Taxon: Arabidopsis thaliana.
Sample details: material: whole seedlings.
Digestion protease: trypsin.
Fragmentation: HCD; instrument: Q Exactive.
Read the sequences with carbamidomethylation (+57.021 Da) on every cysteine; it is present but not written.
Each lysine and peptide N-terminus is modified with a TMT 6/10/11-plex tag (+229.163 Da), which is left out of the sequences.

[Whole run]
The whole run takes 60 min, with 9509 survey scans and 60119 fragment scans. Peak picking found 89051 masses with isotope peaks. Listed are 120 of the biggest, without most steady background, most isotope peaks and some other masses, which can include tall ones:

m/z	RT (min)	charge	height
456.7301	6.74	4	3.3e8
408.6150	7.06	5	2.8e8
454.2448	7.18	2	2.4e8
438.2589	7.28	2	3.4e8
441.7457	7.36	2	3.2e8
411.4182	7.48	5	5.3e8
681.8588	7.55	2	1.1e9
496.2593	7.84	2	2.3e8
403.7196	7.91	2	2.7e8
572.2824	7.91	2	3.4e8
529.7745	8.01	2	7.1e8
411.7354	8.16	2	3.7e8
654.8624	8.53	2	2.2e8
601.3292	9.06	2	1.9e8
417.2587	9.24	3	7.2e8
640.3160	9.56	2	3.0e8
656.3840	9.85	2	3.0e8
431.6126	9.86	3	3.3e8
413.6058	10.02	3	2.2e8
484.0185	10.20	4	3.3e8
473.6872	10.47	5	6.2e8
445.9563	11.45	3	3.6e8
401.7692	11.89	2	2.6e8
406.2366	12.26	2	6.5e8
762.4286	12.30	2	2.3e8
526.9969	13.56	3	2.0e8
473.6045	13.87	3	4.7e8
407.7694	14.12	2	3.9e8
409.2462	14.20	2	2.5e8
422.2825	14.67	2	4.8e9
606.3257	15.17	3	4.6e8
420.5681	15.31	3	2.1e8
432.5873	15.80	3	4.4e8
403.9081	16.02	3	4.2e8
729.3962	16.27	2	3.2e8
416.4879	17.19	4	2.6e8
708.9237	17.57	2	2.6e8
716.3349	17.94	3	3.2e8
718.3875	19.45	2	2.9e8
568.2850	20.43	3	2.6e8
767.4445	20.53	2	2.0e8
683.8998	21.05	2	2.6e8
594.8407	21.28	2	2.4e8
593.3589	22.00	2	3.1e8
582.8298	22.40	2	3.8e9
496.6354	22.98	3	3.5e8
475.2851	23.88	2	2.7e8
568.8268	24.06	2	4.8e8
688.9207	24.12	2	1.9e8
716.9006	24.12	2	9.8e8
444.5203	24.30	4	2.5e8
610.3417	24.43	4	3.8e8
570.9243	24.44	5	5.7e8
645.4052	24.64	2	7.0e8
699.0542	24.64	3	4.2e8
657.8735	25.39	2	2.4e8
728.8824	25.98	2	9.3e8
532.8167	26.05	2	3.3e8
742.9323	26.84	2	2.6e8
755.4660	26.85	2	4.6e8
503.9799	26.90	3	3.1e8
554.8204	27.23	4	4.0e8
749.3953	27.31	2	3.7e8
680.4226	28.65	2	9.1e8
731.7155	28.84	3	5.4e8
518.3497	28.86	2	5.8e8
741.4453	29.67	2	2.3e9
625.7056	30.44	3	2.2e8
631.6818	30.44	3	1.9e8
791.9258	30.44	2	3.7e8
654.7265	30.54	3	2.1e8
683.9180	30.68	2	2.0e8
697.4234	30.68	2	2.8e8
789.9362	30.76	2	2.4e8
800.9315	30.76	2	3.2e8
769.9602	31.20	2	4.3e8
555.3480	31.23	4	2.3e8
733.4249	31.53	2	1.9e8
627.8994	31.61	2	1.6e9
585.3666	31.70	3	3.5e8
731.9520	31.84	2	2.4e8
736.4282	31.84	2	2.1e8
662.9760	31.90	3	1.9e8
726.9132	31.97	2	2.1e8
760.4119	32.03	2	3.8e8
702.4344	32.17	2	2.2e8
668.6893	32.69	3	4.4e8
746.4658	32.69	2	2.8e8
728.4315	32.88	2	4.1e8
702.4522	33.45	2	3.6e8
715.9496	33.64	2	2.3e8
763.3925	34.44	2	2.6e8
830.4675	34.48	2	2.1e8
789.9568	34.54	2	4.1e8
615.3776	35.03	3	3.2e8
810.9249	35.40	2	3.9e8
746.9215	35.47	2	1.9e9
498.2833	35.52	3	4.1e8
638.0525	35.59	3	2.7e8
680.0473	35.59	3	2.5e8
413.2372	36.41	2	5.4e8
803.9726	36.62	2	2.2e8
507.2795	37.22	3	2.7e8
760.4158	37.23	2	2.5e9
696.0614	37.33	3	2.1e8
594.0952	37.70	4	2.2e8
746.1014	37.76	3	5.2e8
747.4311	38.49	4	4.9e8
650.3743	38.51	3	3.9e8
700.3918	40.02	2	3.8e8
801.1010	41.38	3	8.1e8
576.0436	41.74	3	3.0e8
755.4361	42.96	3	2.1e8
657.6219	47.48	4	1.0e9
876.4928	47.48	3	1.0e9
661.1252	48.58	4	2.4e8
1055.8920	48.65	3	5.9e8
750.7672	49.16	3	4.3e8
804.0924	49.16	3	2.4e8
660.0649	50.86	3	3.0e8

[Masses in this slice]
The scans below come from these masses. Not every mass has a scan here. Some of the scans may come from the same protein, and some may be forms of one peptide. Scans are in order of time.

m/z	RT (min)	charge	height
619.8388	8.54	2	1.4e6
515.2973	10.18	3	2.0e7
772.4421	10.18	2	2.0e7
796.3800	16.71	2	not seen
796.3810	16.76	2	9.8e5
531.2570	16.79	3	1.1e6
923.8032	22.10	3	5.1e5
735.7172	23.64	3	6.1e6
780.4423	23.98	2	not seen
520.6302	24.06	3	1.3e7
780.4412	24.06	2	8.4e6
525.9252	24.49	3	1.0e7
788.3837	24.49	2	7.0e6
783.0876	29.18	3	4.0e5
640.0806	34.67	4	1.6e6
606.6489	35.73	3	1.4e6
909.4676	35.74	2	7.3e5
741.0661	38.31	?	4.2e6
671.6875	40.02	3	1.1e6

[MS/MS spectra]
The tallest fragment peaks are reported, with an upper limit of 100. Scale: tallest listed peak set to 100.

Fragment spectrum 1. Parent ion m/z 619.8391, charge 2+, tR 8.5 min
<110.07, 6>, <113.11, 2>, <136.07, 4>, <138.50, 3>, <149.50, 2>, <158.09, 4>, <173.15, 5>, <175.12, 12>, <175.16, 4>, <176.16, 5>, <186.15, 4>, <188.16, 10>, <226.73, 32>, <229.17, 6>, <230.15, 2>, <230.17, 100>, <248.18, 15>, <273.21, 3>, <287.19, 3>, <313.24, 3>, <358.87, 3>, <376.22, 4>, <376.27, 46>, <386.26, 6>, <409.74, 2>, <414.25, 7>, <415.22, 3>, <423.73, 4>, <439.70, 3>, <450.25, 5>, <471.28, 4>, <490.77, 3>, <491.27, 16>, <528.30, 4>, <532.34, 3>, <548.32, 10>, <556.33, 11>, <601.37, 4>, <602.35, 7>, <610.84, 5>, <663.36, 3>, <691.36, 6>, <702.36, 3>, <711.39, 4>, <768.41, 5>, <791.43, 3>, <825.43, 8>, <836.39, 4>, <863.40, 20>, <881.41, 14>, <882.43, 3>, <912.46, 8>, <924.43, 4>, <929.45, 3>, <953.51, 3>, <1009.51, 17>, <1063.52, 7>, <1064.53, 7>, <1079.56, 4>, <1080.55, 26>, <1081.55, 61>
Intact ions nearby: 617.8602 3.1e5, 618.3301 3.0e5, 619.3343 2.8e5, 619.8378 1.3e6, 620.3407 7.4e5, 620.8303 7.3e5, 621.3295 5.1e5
Interpreted peaks: 376.27 is y1+, 548.32 is y3+, 711.39 is y4+, 768.41 is y5+, 825.43 is y6+, 912.46 is y7+, 414.25 is b2+, 471.28 is b3+, 528.30 is b4+, 691.36 is b5+, 863.40 is b7+, 386.26 is a2+, 663.36 is a5+, 610.84 is parent-H2O++, 136.07 is Y immonium, 230.17 is whole tag
Interpretation: PSGGYGDK
Probability correct: 0.99

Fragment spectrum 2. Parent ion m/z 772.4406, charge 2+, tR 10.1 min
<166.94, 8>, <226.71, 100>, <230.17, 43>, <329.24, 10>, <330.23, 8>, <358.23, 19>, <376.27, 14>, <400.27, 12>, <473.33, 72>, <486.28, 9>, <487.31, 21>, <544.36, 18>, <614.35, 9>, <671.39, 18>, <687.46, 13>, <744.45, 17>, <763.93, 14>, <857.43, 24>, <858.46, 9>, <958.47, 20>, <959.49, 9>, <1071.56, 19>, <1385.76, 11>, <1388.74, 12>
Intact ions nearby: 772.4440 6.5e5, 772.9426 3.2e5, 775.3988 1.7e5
Interpreted peaks: 376.27 is y1+, 473.33 is y2+, 687.46 is y4+, 358.23 is b1+, 486.28 is b2+, 614.35 is b3+, 857.43 is b5+, 958.47 is b6+, 1071.56 is b7+, 330.23 is a1+, 763.93 is parent-NH3++, 230.17 is whole tag
Interpretation: QQQQDTLPK
Probability correct: 0.99

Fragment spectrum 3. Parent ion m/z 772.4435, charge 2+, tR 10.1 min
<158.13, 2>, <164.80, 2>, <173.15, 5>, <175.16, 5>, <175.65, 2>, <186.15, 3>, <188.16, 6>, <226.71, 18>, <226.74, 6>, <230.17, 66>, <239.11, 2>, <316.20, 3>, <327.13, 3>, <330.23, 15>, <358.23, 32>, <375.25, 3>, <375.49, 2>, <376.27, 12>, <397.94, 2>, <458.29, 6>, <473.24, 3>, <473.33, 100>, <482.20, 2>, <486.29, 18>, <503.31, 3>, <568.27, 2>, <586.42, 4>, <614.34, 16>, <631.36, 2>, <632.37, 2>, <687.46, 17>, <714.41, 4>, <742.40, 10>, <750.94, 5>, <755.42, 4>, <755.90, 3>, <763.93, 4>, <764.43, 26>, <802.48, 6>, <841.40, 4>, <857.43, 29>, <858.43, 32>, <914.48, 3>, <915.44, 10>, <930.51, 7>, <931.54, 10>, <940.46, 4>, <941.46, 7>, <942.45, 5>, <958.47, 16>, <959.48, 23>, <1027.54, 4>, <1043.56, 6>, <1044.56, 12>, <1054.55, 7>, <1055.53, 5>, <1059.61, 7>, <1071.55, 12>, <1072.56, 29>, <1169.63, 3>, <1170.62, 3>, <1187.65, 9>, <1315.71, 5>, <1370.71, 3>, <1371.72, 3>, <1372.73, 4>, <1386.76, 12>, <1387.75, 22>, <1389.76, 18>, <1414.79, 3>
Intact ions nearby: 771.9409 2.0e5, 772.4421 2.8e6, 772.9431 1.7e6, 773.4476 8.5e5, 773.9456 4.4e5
Same precursor as scan 2 and at about the same time. Shared peaks include scan 2's b2+, b3+, b5+, b6+, b7+, y1+, y2+ and y4+.
Interpreted peaks: 376.27 is y1+, 473.33 is y2+, 687.46 is y4+, 802.48 is y5+, 358.23 is b1+, 486.29 is b2+, 614.34 is b3+, 742.40 is b4+, 857.43 is b5+, 958.47 is b6+, 1071.55 is b7+, 1169.63 is y8-NH3+, 940.46 is b6-H2O+, 330.23 is a1+, 458.29 is a2+, 714.41 is a4+, 1043.56 is a7+, 763.93 is parent-NH3++, 230.17 is whole tag, 1170.62 is y8-NH3+ iso1
Interpretation: QQQQDTLPK
Probability correct: 0.99

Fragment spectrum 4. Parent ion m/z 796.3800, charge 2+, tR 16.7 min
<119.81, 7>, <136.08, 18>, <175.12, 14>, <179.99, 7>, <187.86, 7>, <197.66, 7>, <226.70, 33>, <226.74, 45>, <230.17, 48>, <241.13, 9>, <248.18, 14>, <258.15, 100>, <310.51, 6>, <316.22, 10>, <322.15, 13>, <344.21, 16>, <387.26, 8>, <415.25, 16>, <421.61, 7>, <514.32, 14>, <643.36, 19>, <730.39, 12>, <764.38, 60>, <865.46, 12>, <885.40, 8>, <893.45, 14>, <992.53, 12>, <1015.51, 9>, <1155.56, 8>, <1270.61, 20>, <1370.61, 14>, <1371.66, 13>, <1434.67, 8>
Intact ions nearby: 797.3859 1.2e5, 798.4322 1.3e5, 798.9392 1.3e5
Interpreted peaks: 175.12 is y1+, 322.15 is y2+, 344.21 is b1+, 415.25 is b2+, 514.32 is b3+, 643.36 is b4+, 730.39 is b5+, 893.45 is b6+, 992.53 is b7+, 1270.61 is b9+, 258.15 is y2-CH4SO+, 885.40 is y7-CH4SO+, 316.22 is a1+, 387.26 is a2+, 865.46 is a6+, 764.38 is parent-CH4SO++, 136.08 is Y immonium, 230.17 is whole tag
Interpretation: NAVESYVYDM[Oxidation]R
Probability correct: 0.99

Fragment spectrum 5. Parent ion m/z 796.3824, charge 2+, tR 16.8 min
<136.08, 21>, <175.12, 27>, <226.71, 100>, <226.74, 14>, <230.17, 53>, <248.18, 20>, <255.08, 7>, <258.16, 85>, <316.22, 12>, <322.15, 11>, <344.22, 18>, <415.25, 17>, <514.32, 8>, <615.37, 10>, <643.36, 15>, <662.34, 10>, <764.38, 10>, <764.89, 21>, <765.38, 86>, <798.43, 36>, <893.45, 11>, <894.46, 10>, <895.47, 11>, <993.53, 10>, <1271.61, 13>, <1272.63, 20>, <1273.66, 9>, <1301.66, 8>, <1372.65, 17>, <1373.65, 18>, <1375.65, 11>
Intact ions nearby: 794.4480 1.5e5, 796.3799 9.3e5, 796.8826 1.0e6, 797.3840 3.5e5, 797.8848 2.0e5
The same precursor as scan 4 and at about the same time. Recurring here: that scan's b1+, b2+, b3+, b4+, b6+, y1+ and y2+.
Interpreted peaks: 175.12 is y1+, 322.15 is y2+, 344.22 is b1+, 415.25 is b2+, 514.32 is b3+, 643.36 is b4+, 893.45 is b6+, 258.16 is y2-CH4SO+, 316.22 is a1+, 615.37 is a4+, 764.38 is parent-CH4SO++, 136.08 is Y immonium, 230.17 is whole tag, 894.46 is b6+ iso1, 895.47 is b6+ iso2
Interpretation: NAVESYVYDM[Oxidation]R
Probability correct: 0.99

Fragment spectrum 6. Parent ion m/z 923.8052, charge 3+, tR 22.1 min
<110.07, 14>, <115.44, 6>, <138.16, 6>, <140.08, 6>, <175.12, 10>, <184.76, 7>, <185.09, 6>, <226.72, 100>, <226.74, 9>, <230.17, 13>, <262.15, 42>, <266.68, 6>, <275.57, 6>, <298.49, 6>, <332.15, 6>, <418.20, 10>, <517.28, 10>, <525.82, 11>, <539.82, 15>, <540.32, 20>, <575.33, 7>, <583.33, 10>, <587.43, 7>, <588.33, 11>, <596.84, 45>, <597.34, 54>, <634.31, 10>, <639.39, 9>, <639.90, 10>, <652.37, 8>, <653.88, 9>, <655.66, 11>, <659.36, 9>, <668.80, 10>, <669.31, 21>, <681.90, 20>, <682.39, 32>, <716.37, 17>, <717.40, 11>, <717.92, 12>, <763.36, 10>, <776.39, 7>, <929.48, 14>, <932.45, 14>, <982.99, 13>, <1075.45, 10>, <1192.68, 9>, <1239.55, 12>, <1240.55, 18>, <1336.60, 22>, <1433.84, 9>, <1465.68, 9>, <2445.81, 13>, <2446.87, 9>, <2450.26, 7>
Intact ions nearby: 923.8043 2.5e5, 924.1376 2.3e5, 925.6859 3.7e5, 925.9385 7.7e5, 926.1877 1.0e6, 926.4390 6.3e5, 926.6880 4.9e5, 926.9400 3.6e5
Interpreted peaks: 175.12 is y1+, 262.15 is y2+, 634.31 is y6+, 763.36 is y7+, 1239.55 is y11+, 1336.60 is y12+, 668.80 is y12++, 587.43 is b1+, 539.82 is b5++, 1192.68 is b6+, 596.84 is b6++, 681.90 is b8++, 1433.84 is b9+, 717.40 is b9++, 588.33 is b6-NH3++, 230.17 is whole tag, 540.32 is b5++ iso1, 597.34 is b6++ iso1, 682.39 is b8++ iso1, 1240.55 is y11+ iso1
Interpretation: KFSEQNIGAPPSYEEAVSDSR
Probability correct: 0.99

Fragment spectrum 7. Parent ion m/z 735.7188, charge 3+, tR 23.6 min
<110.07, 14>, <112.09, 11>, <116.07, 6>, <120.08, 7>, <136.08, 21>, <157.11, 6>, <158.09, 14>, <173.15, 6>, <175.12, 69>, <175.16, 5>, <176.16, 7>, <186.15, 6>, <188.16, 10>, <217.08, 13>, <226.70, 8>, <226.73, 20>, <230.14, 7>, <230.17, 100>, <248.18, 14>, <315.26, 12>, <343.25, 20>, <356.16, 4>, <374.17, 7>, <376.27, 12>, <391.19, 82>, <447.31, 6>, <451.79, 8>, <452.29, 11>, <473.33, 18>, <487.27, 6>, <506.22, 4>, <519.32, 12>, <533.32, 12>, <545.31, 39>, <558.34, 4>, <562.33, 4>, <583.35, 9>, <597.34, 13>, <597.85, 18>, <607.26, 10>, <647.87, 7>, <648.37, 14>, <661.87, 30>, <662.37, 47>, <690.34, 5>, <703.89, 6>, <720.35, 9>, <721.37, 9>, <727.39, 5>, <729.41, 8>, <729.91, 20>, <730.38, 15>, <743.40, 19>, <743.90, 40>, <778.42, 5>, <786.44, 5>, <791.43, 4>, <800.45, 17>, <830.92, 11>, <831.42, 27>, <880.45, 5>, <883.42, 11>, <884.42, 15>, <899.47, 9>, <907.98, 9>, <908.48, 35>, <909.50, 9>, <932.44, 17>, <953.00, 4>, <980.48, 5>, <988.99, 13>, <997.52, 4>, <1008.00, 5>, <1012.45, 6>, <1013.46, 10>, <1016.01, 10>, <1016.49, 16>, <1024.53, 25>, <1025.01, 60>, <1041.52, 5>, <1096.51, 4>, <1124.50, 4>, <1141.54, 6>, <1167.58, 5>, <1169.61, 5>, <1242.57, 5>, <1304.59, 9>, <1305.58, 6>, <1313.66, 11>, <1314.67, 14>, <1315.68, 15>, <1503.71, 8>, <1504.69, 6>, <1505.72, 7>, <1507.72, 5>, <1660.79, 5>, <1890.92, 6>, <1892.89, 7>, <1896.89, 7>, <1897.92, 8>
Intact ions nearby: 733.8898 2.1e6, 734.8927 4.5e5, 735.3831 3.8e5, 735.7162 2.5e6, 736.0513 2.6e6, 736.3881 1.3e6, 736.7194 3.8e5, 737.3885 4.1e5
Interpreted peaks: 175.12 is y1+, 391.19 is y3+, 506.22 is y4+, 607.26 is y5+, 720.35 is y6+, 883.42 is y7+, 1012.45 is y8+, 830.92 is y11++, 343.25 is b1+, 545.31 is b3+, 451.79 is b4++, 533.32 is b5++, 597.34 is b6++, 661.87 is b7++, 743.40 is b8++, 907.98 is b11++, 1016.01 is b13++, 157.11 is y1-H2O+, 158.09 is y1-NH3+, 374.17 is y3-NH3+, 791.43 is b9-NH3++, 899.47 is b11-NH3++, 315.26 is a1+, 778.42 is internal KYQE, 112.09 is R-NH3 immonium, 136.08 is Y immonium, 230.17 is whole tag, 597.85 is b6++ iso1, 662.37 is b7++ iso1, 1016.49 is b13++ iso1
Interpretation: LSDKYQEYITDSER
Probability correct: 0.99

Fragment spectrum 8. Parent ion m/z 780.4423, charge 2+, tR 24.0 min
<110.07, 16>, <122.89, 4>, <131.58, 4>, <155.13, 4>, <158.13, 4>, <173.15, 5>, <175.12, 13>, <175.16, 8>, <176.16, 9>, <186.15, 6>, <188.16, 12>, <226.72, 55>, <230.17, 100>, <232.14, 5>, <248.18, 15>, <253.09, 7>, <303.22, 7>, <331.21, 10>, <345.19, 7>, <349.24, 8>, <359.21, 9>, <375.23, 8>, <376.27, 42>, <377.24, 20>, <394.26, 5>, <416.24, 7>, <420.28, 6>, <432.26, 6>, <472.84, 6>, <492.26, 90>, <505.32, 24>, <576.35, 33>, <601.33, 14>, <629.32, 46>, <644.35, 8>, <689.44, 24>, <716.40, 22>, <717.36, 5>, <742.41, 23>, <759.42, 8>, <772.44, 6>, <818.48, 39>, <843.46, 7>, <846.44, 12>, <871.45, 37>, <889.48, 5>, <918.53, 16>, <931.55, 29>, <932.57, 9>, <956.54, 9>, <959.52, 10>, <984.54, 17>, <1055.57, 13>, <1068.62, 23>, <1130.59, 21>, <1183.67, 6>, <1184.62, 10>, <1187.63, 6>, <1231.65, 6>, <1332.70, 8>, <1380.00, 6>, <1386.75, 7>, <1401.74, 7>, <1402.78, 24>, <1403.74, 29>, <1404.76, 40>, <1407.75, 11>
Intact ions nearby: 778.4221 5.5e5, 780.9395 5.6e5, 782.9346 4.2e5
Interpreted peaks: 376.27 is y1+, 505.32 is y2+, 576.35 is y3+, 689.44 is y4+, 818.48 is y5+, 931.55 is y6+, 1068.62 is y7+, 377.24 is b1+, 492.26 is b2+, 629.32 is b3+, 742.41 is b4+, 871.45 is b5+, 984.54 is b6+, 1055.57 is b7+, 1184.62 is b8+, 349.24 is a1+, 601.33 is a3+, 843.46 is a5+, 956.54 is a6+, 253.09 is internal DH, 110.07 is H immonium, 230.17 is whole tag
Interpretation: FDHIELAEK
Probability correct: 0.99

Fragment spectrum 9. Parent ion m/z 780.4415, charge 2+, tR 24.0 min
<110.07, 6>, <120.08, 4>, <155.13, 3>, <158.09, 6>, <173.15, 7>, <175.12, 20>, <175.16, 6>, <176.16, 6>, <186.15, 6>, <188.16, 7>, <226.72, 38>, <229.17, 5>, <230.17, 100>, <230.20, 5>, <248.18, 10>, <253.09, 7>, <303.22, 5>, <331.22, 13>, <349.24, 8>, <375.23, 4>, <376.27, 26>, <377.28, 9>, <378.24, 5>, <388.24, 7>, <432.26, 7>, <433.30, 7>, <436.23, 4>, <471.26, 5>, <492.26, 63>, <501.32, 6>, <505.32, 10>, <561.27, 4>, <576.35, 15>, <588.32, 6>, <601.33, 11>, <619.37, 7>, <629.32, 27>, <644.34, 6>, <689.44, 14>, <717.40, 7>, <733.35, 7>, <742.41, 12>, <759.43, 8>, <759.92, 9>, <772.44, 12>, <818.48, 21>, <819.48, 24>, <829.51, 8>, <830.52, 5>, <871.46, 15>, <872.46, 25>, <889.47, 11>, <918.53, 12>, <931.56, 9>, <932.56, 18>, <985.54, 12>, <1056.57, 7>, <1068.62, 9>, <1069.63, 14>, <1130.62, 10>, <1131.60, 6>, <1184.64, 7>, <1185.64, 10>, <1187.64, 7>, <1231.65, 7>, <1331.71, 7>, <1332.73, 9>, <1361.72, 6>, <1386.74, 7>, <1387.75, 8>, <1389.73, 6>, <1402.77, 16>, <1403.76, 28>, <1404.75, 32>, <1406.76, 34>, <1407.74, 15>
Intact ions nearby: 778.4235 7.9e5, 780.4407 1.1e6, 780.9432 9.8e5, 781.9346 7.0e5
Same precursor as scan 8 and at about the same time. The peaks in common include that scan's b5+, y1+, y2+, y3+, y4+, y5+, y6+ and y7+.
Interpreted peaks: 376.27 is y1+, 505.32 is y2+, 576.35 is y3+, 689.44 is y4+, 818.48 is y5+, 931.56 is y6+, 1068.62 is y7+, 492.26 is b2+, 629.32 is b3+, 742.41 is b4+, 871.46 is b5+, 436.23 is b5++, 349.24 is a1+, 601.33 is a3+, 110.07 is H immonium, 120.08 is F immonium, 230.17 is whole tag, 377.28 is y1+ iso1
Interpretation: FDHIELAEK
Probability correct: 0.99

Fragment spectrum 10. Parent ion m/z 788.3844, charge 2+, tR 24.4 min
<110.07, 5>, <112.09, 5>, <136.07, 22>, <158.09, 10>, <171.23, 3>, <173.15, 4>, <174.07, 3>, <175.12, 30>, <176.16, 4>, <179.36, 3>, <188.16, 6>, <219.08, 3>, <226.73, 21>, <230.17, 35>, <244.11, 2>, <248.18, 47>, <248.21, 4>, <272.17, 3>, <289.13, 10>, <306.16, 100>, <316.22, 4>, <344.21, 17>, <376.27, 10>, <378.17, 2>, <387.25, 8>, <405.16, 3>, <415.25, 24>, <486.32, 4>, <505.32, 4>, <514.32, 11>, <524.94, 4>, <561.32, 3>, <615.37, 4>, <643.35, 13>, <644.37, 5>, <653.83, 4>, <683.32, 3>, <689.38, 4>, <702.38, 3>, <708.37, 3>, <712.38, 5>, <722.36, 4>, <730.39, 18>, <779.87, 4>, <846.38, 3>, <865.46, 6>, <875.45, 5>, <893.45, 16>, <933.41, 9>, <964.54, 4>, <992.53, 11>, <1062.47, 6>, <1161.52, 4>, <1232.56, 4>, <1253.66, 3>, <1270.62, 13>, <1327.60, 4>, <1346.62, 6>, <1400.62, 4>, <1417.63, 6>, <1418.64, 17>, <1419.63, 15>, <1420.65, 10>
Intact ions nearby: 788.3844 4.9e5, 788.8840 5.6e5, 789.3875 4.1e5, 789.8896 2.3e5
Relative to scan 4, the neutral mass is about 15.99 Da lighter. The peaks in common include that scan's b2+, b3+, b4+, b5+, b6+, b7+, b9+ and y1+. Shifted by that mass: that scan's y2+ to 306.16.
Interpreted peaks: 175.12 is y1+, 306.16 is y2+, 683.32 is y5+, 846.38 is y6+, 933.41 is y7+, 1062.47 is y8+, 1161.52 is y9+, 1232.56 is y10+, 344.21 is b1+, 415.25 is b2+, 514.32 is b3+, 643.35 is b4+, 730.39 is b5+, 893.45 is b6+, 992.53 is b7+, 1270.62 is b9+, 158.09 is y1-NH3+, 289.13 is y2-NH3+, 712.38 is b5-H2O+, 875.45 is b6-H2O+, 316.22 is a1+, 387.25 is a2+, 486.32 is a3+, 615.37 is a4+, 865.46 is a6+, 779.87 is parent-NH3++, 378.17 is internal VYD, 112.09 is R-NH3 immonium, 136.07 is Y immonium, 230.17 is whole tag
Interpretation: NAVESYVYDMR
Probability correct: 0.99

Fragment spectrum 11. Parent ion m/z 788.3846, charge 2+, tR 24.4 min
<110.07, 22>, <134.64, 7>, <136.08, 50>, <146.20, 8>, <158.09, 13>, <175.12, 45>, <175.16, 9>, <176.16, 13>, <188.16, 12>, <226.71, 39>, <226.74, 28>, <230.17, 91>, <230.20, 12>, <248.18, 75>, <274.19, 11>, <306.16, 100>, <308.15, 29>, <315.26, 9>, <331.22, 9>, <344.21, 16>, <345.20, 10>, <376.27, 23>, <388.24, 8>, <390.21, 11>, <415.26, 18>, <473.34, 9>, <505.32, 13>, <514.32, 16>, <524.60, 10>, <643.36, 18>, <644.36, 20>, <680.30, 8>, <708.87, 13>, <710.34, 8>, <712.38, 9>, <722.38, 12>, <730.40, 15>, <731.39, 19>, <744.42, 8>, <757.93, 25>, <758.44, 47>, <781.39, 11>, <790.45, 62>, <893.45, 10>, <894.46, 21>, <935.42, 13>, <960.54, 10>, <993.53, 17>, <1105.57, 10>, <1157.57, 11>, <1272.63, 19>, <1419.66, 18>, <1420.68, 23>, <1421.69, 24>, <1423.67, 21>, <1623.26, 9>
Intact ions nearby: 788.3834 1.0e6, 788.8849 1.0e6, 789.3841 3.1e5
Same precursor as scan 10 and at about the same time. The peaks in common include that scan's b1+, b2+, b3+, b4+, b5+, b6+, y1+ and y2+.
Interpreted peaks: 175.12 is y1+, 306.16 is y2+, 344.21 is b1+, 415.26 is b2+, 514.32 is b3+, 643.36 is b4+, 730.40 is b5+, 893.45 is b6+, 158.09 is y1-NH3+, 712.38 is b5-H2O+, 136.08 is Y immonium, 230.17 is whole tag
Interpretation: NAVESYVYDMR
Probability correct: 0.99

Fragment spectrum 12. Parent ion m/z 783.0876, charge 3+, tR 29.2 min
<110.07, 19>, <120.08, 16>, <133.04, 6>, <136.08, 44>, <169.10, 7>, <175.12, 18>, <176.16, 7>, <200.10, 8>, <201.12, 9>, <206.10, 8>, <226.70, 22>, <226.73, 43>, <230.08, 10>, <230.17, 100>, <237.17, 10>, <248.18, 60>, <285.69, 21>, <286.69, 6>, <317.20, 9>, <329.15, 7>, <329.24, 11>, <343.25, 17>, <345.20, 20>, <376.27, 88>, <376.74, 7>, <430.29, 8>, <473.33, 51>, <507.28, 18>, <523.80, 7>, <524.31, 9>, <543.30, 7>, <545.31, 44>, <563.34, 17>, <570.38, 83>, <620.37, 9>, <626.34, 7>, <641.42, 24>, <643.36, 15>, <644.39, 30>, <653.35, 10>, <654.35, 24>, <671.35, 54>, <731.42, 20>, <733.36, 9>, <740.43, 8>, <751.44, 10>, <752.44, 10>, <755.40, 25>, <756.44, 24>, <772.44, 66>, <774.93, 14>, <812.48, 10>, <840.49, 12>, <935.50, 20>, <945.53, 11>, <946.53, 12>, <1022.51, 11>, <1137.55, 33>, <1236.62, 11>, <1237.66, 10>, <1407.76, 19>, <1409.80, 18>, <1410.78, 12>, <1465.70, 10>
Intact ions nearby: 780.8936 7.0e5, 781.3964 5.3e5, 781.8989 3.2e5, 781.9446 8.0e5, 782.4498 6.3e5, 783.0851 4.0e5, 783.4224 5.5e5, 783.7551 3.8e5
Interpreted peaks: 376.27 is y1+, 473.33 is y2+, 237.17 is y2++, 570.38 is y3+, 285.69 is y3++, 641.42 is y4+, 317.20 is b1+, 430.29 is b2+, 545.31 is b3+, 644.39 is b4+, 772.44 is b5+, 935.50 is b6+, 1137.55 is b8+, 1236.62 is b9+, 1465.70 is b11+, 752.44 is y5-NH3+, 169.10 is internal AP, 200.10 is internal QA, 230.08 is internal ND, 329.15 is internal DVN, 136.08 is Y immonium, 230.17 is whole tag
Interpretation: SIDVQYSDVNDLQAPPK
Probability correct: 0.99

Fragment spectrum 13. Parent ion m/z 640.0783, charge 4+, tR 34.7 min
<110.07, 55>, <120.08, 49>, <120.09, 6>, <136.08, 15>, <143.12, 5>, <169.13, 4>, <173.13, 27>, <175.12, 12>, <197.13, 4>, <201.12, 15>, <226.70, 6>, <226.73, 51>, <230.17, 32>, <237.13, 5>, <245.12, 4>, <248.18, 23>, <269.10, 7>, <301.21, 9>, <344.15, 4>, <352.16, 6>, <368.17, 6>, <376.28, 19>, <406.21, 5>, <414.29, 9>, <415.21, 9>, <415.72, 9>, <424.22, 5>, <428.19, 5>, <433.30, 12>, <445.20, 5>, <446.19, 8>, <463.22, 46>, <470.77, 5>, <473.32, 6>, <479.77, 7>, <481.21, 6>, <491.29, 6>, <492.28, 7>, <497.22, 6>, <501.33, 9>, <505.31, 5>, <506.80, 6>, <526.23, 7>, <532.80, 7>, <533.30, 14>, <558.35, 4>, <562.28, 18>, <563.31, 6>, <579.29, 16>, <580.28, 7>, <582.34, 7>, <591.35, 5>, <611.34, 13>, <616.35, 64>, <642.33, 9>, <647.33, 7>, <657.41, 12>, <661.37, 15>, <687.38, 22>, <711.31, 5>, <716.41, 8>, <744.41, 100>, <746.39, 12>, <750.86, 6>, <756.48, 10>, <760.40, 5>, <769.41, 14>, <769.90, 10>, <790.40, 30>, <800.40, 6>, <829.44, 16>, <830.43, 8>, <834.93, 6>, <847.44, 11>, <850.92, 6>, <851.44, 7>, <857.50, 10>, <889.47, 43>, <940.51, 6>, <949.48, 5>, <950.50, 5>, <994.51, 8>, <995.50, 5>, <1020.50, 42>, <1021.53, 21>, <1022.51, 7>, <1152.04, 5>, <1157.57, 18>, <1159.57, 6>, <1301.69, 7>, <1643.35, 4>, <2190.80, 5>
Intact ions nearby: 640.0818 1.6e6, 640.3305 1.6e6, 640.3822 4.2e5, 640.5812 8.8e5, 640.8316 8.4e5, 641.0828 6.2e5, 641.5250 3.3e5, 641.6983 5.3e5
Interpreted peaks: 175.12 is y1+, 406.21 is y4+, 463.22 is y5+, 562.28 is y6+, 661.37 is y7+, 790.40 is y8+, 889.47 is y9+, 1020.50 is y10+, 1157.57 is y11+, 579.29 is y11++, 750.86 is y14++, 800.40 is y15++, 850.92 is y16++, 301.21 is b1+, 414.29 is b2+, 501.33 is b3+, 616.35 is b4+, 687.38 is b5+, 744.41 is b6+, 857.50 is b7+, 1301.69 is b11+, 769.41 is b13++, 834.93 is b14++, 245.12 is y2-NH3+, 446.19 is y5-NH3+, 940.51 is b8-H2O+, 760.40 is b13-H2O++, 473.32 is a3+, 716.41 is a6+, 173.13 is internal LS-CO, 201.12 is internal LS, 237.13 is internal VH, 269.10 is internal HM, 344.15 is internal VED, 352.16 is internal DVH, 368.17 is internal VHM, 445.20 is internal TVED, 481.21 is internal EDVH, 497.22 is internal HMVE, 110.07 is H immonium, 230.17 is whole tag, 769.90 is b13++ iso1
Interpretation: ALSDAGLTVEDVHMVEVVGSGSR
Probability correct: 0.99

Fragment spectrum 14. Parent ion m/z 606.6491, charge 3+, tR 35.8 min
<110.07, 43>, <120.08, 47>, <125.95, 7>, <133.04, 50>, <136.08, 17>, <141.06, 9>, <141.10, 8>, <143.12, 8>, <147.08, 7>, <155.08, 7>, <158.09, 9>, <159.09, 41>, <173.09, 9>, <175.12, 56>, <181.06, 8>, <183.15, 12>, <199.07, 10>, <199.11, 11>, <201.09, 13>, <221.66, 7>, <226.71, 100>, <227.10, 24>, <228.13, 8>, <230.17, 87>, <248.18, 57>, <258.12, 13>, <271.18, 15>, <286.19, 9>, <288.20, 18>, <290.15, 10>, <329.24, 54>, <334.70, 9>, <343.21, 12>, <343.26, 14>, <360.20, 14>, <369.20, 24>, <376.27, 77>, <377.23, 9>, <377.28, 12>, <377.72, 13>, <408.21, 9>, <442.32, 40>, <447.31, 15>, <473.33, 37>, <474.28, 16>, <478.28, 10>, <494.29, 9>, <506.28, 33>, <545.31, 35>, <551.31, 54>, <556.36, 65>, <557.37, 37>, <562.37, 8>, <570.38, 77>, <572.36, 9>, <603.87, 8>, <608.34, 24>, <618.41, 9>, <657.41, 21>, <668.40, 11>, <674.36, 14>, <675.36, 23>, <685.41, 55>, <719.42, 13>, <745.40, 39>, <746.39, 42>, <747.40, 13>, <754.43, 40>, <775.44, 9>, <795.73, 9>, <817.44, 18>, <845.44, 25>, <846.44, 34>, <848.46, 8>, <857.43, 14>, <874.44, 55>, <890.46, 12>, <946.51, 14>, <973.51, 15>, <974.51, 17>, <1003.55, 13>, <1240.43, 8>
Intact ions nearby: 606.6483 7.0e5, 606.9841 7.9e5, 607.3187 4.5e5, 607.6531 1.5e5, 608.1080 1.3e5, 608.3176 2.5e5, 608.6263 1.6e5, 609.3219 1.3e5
Interpreted peaks: 175.12 is y1+, 288.20 is y2+, 474.28 is y3+, 545.31 is y4+, 674.36 is y5+, 745.40 is y6+, 874.44 is y7+, 973.51 is y8+, 329.24 is b1+, 442.32 is b2+, 556.36 is b3+, 685.41 is b4+, 845.44 is b5+, 158.09 is y1-NH3+, 271.18 is y2-NH3+, 857.43 is y7-NH3+, 657.41 is a4+, 817.44 is a5+, 133.04 is C(cam) immonium, 159.09 is W immonium, 230.17 is whole tag, 557.37 is b3+ iso1, 974.51 is y8+ iso1
Interpretation: VLNECVEAEAWLR
Probability correct: 0.99

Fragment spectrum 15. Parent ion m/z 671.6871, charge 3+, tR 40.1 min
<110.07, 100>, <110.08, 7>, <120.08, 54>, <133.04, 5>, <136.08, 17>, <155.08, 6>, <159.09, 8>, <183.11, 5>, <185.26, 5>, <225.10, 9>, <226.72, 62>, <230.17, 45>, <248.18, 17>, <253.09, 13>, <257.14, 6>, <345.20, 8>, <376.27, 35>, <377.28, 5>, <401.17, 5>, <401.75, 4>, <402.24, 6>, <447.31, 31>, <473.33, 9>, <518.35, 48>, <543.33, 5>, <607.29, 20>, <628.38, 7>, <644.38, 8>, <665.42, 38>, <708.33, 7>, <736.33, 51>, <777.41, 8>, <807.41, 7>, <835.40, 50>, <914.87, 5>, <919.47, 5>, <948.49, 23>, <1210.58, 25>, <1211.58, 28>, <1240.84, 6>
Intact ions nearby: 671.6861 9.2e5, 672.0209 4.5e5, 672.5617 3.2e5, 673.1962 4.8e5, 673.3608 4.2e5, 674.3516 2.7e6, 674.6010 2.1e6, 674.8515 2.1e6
Interpreted peaks: 376.27 is y1+, 447.31 is y2+, 518.35 is y3+, 665.42 is y4+, 401.75 is y5++, 345.20 is b1+, 607.29 is b3+, 736.33 is b4+, 835.40 is b5+, 948.49 is b6+, 1210.58 is b8+, 708.33 is a4+, 807.41 is a5+, 225.10 is internal N[Deamidated]H-CO, 253.09 is internal N[Deamidated]H, 110.07 is H immonium, 120.08 is F immonium, 230.17 is whole tag, 377.28 is y1+ iso1, 402.24 is y5++ iso1, 1211.58 is b8+ iso1
Interpretation: DFDEVLFN[Deamidated]HFAAK isolated at M+1
Probability correct: 0.90

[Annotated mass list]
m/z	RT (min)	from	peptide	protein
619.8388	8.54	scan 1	PSGGYGDK	EPSIN2 (or a close relative)
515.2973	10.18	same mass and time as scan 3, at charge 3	QQQQDTLPK	HSP70-15 (or a close relative)
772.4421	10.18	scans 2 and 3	QQQQDTLPK	HSP70-15 (or a close relative)
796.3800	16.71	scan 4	NAVESYVYDM[Oxidation]R	HSP70-15 (or a close relative)
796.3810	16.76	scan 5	NAVESYVYDM[Oxidation]R	HSP70-15 (or a close relative)
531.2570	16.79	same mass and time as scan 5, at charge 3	NAVESYVYDM[Oxidation]R	HSP70-15 (or a close relative)
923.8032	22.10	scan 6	KFSEQNIGAPPSYEEAVSDSR	EPSIN2
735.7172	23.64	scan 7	LSDKYQEYITDSER	HSP70-15 (or a close relative)
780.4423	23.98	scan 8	FDHIELAEK	HSP70-15 (or a close relative)
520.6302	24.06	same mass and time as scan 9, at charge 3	FDHIELAEK	HSP70-15 (or a close relative)
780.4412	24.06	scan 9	FDHIELAEK	HSP70-15 (or a close relative)
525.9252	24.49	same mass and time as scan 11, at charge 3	NAVESYVYDMR	HSP70-15 (or a close relative)
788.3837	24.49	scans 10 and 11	NAVESYVYDMR	HSP70-15 (or a close relative)
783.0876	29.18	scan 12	SIDVQYSDVNDLQAPPK	HSP70-15
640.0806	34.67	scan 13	ALSDAGLTVEDVHMVEVVGSGSR	HSP70-15
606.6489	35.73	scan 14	VLNECVEAEAWLR	HSP70-15 (or a close relative)
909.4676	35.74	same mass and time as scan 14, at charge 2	VLNECVEAEAWLR	HSP70-15 (or a close relative)
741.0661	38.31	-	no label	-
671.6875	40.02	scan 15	DFDEVLFN[Deamidated]HFAAK isolated at M+1	HSP70-15 (or a close relative)

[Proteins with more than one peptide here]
- Scans 1 and 6: 2 peptides of Clathrin interactor EPSIN 2 (EPSIN2, Q67YI9). These scans cover residues 171-178 and 280-300 of its 895 residues. 1 of the peptides could also come from a close relative.
- Scans 2, 3, 4, 5, 7, 8, 9, 10, 11, 12, 13, 14 and 15: 8 peptides of Heat shock 70 kDa protein 15 (HSP70-15, F4HQD4). These scans cover residues 233-245, 321-343, 445-461, 624-634, 637-650, 725-733, 736-748 and 751-759 of its 831 residues. 6 of the peptides could also come from a close relative.